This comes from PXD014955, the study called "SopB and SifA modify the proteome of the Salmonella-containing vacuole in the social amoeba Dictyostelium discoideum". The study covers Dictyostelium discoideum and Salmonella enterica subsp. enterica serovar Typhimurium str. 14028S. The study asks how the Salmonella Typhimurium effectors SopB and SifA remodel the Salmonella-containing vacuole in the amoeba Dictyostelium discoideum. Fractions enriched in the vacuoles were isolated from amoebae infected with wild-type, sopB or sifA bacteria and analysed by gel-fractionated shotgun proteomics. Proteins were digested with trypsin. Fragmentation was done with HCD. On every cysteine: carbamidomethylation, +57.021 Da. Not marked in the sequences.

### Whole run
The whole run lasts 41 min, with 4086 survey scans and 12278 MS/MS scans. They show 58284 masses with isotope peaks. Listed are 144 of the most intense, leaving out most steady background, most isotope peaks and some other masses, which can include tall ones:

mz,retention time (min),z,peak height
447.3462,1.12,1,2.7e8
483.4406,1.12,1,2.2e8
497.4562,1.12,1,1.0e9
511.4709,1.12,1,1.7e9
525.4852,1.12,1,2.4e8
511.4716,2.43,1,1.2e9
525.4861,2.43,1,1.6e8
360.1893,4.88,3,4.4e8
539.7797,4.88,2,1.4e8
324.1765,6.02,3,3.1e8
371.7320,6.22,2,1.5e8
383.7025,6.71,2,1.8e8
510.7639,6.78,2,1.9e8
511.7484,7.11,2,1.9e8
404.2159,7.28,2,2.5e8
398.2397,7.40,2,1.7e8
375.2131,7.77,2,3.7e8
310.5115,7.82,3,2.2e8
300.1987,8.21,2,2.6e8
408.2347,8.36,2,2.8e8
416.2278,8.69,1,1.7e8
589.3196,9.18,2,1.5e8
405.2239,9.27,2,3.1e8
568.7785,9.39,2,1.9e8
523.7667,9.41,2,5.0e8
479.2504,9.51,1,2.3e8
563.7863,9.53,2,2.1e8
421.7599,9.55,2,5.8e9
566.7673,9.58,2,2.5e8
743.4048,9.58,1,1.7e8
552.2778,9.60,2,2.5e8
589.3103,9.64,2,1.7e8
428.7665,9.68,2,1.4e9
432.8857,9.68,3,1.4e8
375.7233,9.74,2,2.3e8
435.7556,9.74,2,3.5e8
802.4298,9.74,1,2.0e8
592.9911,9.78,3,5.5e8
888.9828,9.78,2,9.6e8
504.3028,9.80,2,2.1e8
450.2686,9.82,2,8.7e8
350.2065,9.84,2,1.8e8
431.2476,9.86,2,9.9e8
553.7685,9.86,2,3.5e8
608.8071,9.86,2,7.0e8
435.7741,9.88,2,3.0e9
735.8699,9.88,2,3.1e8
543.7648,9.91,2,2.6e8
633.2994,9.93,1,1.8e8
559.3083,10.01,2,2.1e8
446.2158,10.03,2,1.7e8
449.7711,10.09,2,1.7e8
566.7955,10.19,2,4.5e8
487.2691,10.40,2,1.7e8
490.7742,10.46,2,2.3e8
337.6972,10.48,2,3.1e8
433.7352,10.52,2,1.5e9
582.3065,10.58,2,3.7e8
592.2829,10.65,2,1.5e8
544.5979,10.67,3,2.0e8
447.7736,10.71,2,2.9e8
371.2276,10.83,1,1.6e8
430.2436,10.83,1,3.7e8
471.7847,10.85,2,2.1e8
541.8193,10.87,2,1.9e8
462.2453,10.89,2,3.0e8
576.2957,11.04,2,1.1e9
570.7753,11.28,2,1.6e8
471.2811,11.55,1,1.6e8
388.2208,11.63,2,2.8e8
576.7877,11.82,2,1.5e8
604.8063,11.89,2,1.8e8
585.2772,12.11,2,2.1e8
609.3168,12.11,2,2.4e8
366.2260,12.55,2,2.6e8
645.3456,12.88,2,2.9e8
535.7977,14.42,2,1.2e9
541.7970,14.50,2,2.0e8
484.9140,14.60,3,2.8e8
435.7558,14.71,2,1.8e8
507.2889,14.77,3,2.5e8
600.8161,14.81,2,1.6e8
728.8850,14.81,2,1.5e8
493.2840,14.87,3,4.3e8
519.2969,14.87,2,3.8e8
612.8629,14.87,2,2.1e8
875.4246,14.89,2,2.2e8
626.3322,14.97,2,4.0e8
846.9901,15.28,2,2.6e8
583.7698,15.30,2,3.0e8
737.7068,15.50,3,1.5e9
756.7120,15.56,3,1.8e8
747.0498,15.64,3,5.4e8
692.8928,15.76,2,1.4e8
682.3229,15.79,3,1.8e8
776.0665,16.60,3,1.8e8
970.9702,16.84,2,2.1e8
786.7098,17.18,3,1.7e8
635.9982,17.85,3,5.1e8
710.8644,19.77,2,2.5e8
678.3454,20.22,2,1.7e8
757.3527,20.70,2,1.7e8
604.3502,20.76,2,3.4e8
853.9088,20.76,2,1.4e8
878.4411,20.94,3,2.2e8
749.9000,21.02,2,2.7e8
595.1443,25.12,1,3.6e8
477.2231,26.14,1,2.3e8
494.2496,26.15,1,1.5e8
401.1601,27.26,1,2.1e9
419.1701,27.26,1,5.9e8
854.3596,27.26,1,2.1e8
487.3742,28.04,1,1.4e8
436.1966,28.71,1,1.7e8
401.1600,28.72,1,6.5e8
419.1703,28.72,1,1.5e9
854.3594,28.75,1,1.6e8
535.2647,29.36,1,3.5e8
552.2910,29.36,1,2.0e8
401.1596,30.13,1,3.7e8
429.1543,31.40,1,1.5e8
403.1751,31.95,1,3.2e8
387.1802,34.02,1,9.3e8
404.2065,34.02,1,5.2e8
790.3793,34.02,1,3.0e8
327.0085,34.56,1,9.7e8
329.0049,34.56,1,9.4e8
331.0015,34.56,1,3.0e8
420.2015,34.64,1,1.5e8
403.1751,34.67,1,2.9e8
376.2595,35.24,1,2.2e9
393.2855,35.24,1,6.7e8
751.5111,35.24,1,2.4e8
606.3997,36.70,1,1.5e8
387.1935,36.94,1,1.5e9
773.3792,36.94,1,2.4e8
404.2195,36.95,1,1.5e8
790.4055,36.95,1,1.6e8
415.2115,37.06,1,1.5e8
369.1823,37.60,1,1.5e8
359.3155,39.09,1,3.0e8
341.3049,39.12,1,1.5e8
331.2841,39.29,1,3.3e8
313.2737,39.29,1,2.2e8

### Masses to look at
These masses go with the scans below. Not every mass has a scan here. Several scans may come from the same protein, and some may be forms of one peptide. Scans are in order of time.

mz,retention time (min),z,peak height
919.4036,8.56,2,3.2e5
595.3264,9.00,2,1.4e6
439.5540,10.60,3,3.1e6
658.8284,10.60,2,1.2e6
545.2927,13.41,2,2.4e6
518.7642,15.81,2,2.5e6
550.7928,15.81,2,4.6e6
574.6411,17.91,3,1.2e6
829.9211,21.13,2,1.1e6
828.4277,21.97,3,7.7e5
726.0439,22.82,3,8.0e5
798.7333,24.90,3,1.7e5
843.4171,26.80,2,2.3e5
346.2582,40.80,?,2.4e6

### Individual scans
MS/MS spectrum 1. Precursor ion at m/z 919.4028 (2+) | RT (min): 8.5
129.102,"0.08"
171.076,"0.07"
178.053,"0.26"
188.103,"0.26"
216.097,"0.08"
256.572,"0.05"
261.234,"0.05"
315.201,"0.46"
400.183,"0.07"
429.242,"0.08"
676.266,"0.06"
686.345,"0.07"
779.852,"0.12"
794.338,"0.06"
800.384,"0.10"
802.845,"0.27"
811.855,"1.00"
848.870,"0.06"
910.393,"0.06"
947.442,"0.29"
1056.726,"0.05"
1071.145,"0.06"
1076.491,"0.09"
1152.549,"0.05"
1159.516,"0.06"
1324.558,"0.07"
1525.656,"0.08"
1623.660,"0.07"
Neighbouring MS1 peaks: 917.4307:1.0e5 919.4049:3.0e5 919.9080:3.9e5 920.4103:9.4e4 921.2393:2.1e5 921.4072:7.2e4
What it could be:
1. NTPSNTM(+15.99)EFNQENPAK (0.99)
Source protein: R3H domain-containing protein (DDB_G0287869, Q54JZ9)
Peak labels: 315.201 -> y3, 429.242 -> y4, 686.345 -> y6, 800.384 -> y7, 947.442 -> y8, 1076.491 -> y9, 1324.558 -> y11, 1525.656 -> y13, 811.855 -> y14++, 216.097 -> b2, 400.183 -> b4, 129.102 -> y1-H2O, 779.852 -> y14-CH4SO++, 802.845 -> y14-H2O++, 188.103 -> a2, 910.393 -> precursor-H2O++

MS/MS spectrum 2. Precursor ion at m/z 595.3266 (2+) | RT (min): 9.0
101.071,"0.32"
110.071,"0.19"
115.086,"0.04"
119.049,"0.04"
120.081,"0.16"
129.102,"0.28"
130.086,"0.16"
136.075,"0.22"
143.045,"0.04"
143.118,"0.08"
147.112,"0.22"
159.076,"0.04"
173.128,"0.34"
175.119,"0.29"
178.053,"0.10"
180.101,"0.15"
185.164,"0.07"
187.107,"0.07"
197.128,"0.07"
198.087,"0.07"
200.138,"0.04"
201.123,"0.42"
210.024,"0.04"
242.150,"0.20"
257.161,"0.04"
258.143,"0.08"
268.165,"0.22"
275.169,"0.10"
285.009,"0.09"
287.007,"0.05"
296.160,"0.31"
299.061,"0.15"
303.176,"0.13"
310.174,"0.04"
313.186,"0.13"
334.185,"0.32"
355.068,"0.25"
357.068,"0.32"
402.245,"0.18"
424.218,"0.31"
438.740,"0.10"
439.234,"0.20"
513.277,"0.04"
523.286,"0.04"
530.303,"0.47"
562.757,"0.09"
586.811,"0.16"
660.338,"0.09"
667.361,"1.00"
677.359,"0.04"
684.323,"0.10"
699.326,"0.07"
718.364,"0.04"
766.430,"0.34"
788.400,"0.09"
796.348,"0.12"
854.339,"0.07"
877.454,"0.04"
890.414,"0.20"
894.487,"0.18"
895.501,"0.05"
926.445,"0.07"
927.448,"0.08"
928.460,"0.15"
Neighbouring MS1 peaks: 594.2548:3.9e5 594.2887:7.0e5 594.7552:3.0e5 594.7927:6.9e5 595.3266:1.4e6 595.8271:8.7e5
What it could be:
1. (-17.03)-QAIQVHQVQR (0.99)
Source protein: R3H domain-containing protein (DDB_G0287869, Q54JZ9)
Peak labels: 175.119 -> y1, 303.176 -> y2, 402.245 -> y3, 530.303 -> y4, 667.361 -> y5, 334.185 -> y5++, 766.430 -> y6, 894.487 -> y7, 296.160 -> b3, 424.218 -> b4, 523.286 -> b5, 660.338 -> b6, 788.400 -> b7, 513.277 -> y4-NH3, 877.454 -> y7-NH3, 439.234 -> y7-NH3++, 268.165 -> a3, 586.811 -> precursor-NH3++, 242.150 -> internal IQ, 313.186 -> internal AIQ, 101.071 -> Imm-Q, 110.071 -> Imm-H

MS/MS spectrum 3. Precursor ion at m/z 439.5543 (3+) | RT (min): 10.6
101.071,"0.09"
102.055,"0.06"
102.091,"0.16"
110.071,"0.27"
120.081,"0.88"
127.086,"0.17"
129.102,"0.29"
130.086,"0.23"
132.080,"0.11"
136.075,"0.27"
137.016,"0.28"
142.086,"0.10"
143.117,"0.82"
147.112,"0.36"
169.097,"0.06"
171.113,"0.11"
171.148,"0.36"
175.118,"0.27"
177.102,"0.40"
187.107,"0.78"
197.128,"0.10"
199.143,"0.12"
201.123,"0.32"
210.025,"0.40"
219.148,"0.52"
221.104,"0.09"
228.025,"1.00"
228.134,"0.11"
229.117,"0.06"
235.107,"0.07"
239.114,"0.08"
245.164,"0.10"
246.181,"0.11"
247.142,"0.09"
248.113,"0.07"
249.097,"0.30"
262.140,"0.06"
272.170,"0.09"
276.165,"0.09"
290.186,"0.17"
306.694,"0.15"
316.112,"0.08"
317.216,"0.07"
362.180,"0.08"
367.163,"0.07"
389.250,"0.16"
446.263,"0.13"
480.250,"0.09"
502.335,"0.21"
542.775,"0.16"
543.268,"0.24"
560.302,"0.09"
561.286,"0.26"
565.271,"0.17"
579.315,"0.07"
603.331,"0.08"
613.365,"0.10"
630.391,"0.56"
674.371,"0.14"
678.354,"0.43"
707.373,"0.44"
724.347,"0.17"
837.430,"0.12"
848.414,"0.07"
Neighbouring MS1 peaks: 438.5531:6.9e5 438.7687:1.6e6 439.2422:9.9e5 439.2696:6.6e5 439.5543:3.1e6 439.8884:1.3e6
What it could be:
1. DVQHIYDEAVK (0.99)
Source protein: 4-hydroxyphenylpyruvate dioxygenase (hpd, Q76NV5)
Peak labels: 147.112 -> y1, 246.181 -> y2, 317.216 -> y3, 446.263 -> y4, 561.286 -> y5, 724.347 -> y6, 837.430 -> y7, 129.102 -> y1-H2O, 130.086 -> y1-NH3, 543.268 -> y5-H2O, 542.775 -> y9-H2O++, 187.107 -> a2, 316.112 -> internal DEA, 101.071 -> Imm-Q, 102.055 -> Imm-E, 110.071 -> Imm-H, 136.075 -> Imm-Y

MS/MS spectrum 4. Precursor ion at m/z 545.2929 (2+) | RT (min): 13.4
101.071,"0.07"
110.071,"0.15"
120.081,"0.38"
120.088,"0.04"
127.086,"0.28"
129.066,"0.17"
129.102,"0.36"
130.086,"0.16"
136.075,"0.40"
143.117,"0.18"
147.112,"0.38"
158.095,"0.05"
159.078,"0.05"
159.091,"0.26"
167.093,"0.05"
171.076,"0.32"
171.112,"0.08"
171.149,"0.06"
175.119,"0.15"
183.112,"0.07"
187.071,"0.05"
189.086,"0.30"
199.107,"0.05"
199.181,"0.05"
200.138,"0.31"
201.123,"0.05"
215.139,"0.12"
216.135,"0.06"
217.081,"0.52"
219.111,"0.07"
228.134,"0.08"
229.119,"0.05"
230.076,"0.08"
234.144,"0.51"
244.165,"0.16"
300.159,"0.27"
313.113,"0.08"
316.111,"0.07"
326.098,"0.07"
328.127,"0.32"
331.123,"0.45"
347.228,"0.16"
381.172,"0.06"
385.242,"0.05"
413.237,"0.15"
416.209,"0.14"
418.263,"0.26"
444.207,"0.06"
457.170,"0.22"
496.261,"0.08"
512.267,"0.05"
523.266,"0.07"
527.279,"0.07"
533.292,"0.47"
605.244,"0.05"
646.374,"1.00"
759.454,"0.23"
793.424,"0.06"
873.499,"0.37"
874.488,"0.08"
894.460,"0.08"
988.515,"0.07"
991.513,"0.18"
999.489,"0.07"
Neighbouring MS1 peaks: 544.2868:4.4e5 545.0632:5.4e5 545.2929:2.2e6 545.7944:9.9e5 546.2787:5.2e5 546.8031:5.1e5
What it could be:
1. TDNIIDAISK (0.99)
Source protein: 4-hydroxyphenylpyruvate dioxygenase (hpd, Q76NV5)
Peak labels: 147.112 -> y1, 234.144 -> y2, 347.228 -> y3, 418.263 -> y4, 533.292 -> y5, 646.374 -> y6, 759.454 -> y7, 873.499 -> y8, 217.081 -> b2, 331.123 -> b3, 444.207 -> b4, 129.102 -> y1-H2O, 130.086 -> y1-NH3, 216.135 -> y2-H2O, 313.113 -> b3-H2O, 189.086 -> a2, 416.209 -> a4, 159.078 -> internal DA-CO, 183.112 -> internal IS-H2O, 187.071 -> internal DA, 200.138 -> internal NI-CO, 201.123 -> internal IS, 228.134 -> internal NI, 229.119 -> internal ID, 230.076 -> internal DN, 413.237 -> internal IIDA

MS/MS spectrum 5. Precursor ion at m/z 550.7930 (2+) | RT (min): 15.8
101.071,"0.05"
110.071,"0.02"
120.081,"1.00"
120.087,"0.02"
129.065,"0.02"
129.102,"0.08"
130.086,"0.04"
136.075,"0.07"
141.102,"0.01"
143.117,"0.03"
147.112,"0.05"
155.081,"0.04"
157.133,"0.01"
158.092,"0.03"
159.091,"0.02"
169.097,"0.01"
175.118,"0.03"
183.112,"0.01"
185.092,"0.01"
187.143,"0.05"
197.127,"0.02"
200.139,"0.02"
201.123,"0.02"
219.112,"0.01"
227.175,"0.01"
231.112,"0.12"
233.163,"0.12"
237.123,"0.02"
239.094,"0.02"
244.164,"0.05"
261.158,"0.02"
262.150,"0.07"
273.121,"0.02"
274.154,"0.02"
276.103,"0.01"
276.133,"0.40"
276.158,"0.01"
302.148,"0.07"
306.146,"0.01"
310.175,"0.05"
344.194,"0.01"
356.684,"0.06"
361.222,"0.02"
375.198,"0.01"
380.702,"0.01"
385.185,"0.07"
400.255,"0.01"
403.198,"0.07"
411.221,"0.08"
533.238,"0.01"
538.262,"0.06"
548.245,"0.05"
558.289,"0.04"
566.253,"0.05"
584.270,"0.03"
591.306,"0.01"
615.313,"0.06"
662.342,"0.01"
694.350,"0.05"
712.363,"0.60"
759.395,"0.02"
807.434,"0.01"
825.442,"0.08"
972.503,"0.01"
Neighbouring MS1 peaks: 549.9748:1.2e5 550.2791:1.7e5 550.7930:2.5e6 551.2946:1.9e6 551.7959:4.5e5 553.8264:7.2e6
What it could be:
1. GAFLPGFTYK (0.99)
Source protein: 4-hydroxyphenylpyruvate dioxygenase (hpd, Q76NV5)
Peak labels: 147.112 -> y1, 310.175 -> y2, 411.221 -> y3, 558.289 -> y4, 615.313 -> y5, 712.363 -> y6, 356.684 -> y6++, 825.442 -> y7, 129.065 -> b2, 276.133 -> b3, 129.102 -> y1-H2O, 130.086 -> y1-NH3, 694.350 -> y6-H2O, 807.434 -> y7-H2O, 101.071 -> a2, 155.081 -> internal PG, 219.112 -> internal AF, 233.163 -> internal FL-CO, 261.158 -> internal FL, 302.148 -> internal PGF, 306.146 -> internal GFT, 403.198 -> internal PGFT, 120.081 -> Imm-F, 136.075 -> Imm-Y

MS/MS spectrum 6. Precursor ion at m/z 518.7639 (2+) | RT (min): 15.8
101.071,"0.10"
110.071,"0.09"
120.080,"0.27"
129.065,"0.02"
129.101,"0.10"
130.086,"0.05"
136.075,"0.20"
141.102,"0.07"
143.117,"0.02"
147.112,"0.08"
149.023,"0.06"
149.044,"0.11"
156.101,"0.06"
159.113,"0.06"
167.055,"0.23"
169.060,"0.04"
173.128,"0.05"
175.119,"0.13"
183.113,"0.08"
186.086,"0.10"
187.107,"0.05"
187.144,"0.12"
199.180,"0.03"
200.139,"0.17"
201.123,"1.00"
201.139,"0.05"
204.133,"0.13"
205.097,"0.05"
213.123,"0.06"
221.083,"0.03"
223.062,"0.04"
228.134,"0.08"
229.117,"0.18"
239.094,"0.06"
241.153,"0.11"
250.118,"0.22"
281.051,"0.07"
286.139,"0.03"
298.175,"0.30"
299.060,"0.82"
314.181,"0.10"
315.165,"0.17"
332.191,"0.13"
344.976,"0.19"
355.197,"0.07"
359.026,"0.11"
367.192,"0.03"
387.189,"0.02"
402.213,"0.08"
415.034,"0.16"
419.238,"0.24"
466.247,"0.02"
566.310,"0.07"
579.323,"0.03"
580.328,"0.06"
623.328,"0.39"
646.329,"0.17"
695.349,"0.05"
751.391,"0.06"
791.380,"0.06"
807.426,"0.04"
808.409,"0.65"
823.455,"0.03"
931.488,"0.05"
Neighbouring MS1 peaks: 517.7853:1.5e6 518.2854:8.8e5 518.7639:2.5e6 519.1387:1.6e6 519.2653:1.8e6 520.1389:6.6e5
What it could be:
1. DIGQGFPFR (0.95)
Source protein: Probable 18S rRNA (guanine-N(7))-methyltransferase (DDB_G0269722, Q55DA6)
Peak labels: 175.119 -> y1, 419.238 -> y3, 566.310 -> y4, 623.328 -> y5, 751.391 -> y6, 808.409 -> y7, 229.117 -> b2, 286.139 -> b3, 402.213 -> y3-NH3, 791.380 -> y7-NH3, 201.123 -> a2, 101.071 -> Imm-Q, 120.080 -> Imm-F

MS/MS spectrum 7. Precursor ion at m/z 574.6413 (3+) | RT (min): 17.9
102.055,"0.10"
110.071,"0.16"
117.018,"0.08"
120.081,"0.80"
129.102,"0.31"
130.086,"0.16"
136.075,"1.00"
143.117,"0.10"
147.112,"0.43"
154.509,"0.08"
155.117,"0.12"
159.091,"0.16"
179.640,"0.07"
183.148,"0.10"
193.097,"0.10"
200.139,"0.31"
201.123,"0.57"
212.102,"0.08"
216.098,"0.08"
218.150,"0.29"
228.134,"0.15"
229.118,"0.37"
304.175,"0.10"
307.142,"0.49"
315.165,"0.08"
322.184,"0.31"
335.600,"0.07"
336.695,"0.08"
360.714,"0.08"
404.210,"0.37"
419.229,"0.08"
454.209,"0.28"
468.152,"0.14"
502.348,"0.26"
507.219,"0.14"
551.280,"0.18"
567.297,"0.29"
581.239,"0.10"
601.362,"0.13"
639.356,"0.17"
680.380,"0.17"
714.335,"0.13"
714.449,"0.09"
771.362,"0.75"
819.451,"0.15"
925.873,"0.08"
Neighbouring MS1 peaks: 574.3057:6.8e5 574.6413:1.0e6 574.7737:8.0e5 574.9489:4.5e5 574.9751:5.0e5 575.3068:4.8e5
What it could be:
1. ALHLFGPTLGYFGEAK via the M+1 peak (0.99)
Source protein: Aldehyde dehydrogenase (DDB_G0276305, Q551V0)
Peak labels: 147.112 -> y1, 218.150 -> y2, 404.210 -> y4, 551.280 -> y5, 714.335 -> y6, 771.362 -> y7, 322.184 -> b3, 639.356 -> b6, 419.229 -> b8++, 129.102 -> y1-H2O, 130.086 -> y1-NH3, 200.139 -> y2-H2O, 201.123 -> y2-NH3, 304.175 -> b3-H2O, 819.451 -> b8-H2O, 102.055 -> Imm-E, 110.071 -> Imm-H, 120.081 -> Imm-F, 136.075 -> Imm-Y

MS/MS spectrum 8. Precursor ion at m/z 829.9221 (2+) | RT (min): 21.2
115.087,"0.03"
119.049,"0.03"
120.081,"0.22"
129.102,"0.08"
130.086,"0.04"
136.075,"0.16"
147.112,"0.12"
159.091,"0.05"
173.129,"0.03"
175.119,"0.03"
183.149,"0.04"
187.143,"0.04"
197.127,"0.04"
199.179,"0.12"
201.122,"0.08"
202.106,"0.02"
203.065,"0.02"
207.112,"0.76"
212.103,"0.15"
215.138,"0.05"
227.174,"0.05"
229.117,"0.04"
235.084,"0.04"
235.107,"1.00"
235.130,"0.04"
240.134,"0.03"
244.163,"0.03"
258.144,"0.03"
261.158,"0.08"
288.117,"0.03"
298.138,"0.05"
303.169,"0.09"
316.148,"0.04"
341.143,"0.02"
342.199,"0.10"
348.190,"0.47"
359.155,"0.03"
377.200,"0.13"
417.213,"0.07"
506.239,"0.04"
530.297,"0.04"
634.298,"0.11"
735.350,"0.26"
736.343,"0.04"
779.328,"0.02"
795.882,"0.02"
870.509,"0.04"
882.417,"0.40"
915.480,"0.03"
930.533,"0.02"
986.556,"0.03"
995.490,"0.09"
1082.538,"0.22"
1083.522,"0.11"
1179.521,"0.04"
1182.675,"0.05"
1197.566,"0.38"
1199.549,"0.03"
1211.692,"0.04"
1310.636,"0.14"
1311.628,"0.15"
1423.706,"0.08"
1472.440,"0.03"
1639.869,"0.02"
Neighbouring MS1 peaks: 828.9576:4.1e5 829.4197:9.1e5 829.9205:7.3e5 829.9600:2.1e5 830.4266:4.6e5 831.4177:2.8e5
What it could be:
1. SFLLDSLFTQETEK via the M+1 peak (0.99)
Source protein: R3H domain-containing protein (DDB_G0287869, Q54JZ9)
Peak labels: 147.112 -> y1, 377.200 -> y3, 506.239 -> y4, 634.298 -> y5, 735.350 -> y6, 882.417 -> y7, 995.490 -> y8, 1082.538 -> y9, 1197.566 -> y10, 1310.636 -> y11, 1423.706 -> y12, 235.107 -> b2, 348.190 -> b3, 129.102 -> y1-H2O, 130.086 -> y1-NH3, 258.144 -> y2-H2O, 207.112 -> a2, 173.129 -> internal SL-CO, 199.179 -> internal LL-CO, 201.122 -> internal SL, 203.065 -> internal DS, 227.174 -> internal LL, 229.117 -> internal LD, 261.158 -> internal FL, 298.138 -> internal LDS-H2O, 316.148 -> internal LDS, 341.143 -> internal TQE-H2O, 342.199 -> internal LLD, 359.155 -> internal TQE, 120.081 -> Imm-F, 1311.628 -> y11 isotope

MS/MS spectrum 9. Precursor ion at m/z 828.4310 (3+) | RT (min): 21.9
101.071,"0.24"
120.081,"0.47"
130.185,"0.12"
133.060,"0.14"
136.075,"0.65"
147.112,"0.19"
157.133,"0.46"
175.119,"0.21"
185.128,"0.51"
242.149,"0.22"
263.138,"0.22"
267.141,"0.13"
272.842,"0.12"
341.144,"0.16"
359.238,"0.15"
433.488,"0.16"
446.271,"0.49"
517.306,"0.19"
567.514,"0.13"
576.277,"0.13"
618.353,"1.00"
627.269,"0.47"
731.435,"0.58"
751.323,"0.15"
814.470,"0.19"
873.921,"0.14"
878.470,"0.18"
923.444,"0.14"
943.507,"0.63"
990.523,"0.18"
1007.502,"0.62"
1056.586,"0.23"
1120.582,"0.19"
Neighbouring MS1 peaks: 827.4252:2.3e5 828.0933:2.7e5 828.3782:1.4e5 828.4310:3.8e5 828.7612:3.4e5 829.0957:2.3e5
What it could be:
1. AILQFYPENSAQIEM(+15.99)ITASALR via the M+1 peak (0.98)
Source protein: Probable 18S rRNA (guanine-N(7))-methyltransferase (DDB_G0269722, Q55DA6)
Peak labels: 175.119 -> y1, 359.238 -> y3, 446.271 -> y4, 517.306 -> y5, 618.353 -> y6, 731.435 -> y7, 878.470 -> y8, 1007.502 -> y9, 1120.582 -> y10, 873.921 -> y16++, 185.128 -> b2, 814.470 -> y8-CH4SO, 157.133 -> a2, 242.149 -> internal LQ, 341.144 -> internal PEN, 627.269 -> internal PENSAQ, 101.071 -> Imm-Q, 120.081 -> Imm-F, 136.075 -> Imm-Y

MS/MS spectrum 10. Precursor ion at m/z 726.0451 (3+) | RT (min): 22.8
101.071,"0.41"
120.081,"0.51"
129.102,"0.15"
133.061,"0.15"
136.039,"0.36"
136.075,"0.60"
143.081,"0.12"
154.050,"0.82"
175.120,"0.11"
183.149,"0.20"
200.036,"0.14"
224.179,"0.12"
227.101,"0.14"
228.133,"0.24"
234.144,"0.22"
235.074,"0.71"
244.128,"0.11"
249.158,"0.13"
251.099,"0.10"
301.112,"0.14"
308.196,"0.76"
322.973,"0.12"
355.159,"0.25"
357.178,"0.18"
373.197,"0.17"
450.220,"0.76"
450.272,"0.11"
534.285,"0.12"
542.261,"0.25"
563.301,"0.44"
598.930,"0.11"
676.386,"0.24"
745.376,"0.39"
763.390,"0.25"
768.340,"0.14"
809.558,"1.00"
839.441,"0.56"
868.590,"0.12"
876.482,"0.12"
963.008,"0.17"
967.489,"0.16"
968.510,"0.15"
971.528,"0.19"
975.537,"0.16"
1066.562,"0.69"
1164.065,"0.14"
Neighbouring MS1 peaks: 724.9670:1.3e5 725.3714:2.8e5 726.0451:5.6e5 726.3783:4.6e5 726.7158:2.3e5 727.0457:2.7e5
What it could be:
1. SM(+15.99)PPLPEQTIVQYLISESK (0.90)
Source protein: R3H domain-containing protein (DDB_G0287869, Q54JZ9)
Peak labels: 234.144 -> y2, 450.220 -> y4, 563.301 -> y5, 676.386 -> y6, 839.441 -> y7, 1066.562 -> y9, 971.528 -> y17++, 235.074 -> b2, 542.261 -> b5, 129.102 -> y1-H2O, 963.008 -> y17-NH3++, 308.196 -> internal PPL, 355.159 -> internal PEQ, 101.071 -> Imm-Q, 136.075 -> Imm-Y

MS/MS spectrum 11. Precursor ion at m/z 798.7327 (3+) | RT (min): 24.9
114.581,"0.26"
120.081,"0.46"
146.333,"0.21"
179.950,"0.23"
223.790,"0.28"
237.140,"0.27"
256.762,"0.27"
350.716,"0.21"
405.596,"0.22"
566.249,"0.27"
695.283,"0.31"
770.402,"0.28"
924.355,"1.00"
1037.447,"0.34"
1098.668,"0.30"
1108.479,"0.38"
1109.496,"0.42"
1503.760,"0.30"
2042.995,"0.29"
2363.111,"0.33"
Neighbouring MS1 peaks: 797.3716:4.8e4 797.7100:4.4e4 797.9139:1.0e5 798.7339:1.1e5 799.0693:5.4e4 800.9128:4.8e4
What it could be:
1. GGVTSSSLEVLAALALNDEEFDR via the M+1 peak (0.60)
Source protein: Glutamate dehydrogenase 2 (glud2, Q54VI3), if the peptide is right
Peak labels: 566.249 -> y4, 924.355 -> y7, 1037.447 -> y8, 1108.479 -> y9, 120.081 -> Imm-F

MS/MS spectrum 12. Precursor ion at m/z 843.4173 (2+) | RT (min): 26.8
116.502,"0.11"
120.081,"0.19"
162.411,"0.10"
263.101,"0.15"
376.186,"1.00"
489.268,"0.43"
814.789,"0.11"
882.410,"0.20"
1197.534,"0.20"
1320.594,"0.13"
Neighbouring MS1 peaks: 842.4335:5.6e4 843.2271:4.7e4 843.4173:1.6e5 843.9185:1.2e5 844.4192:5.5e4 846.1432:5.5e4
What it could be:
1. (+27.99)-SFLLDSLFTQETEK (0.35)
Source protein: R3H domain-containing protein (DDB_G0287869, Q54JZ9), if the peptide is right
Peak labels: 882.410 -> y7, 263.101 -> b2, 376.186 -> b3, 489.268 -> b4, 120.081 -> Imm-F

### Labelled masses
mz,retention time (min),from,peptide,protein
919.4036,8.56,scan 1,NTPSNTM(+15.99)EFNQENPAK,R3H domain-containing protein (Q54JZ9)
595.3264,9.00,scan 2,(-17.03)-QAIQVHQVQR,R3H domain-containing protein (Q54JZ9)
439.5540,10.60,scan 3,DVQHIYDEAVK,hpd
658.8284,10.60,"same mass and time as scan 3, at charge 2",DVQHIYDEAVK,hpd
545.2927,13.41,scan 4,TDNIIDAISK,hpd
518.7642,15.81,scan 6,DIGQGFPFR,DDB_G0269722
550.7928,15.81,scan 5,GAFLPGFTYK,hpd
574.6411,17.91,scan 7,ALHLFGPTLGYFGEAK via the M+1 peak,Aldehyde dehydrogenase (Q551V0)
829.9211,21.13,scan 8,SFLLDSLFTQETEK via the M+1 peak,R3H domain-containing protein (Q54JZ9)
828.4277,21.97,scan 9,AILQFYPENSAQIEM(+15.99)ITASALR via the M+1 peak,DDB_G0269722
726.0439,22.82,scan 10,SM(+15.99)PPLPEQTIVQYLISESK,R3H domain-containing protein (Q54JZ9)
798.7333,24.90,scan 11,GGVTSSSLEVLAALALNDEEFDR via the M+1 peak (uncertain),"glud2, if the peptide is right"
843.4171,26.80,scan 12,(+27.99)-SFLLDSLFTQETEK (only a guess),"R3H domain-containing protein (Q54JZ9), if the peptide is right"
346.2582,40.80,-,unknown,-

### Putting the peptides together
- Scans 1, 2, 8 and 10: 4 peptides of R3H domain-containing protein (DDB_G0287869, Q54JZ9). These scans cover residues 177-190, 205-220, 254-272 and 274-283 of its 315 residues. Scan 12 may belong here too.
- Scans 3, 4 and 5: 3 peptides of 4-hydroxyphenylpyruvate dioxygenase (hpd, Q76NV5). These scans cover residues 87-97, 140-149 and 257-266 of its 367 residues.
- Scans 6 and 9: 2 peptides of Probable 18S rRNA (guanine-N(7))-methyltransferase (DDB_G0269722, Q55DA6). These scans cover residues 101-109 and 156-177 of its 287 residues.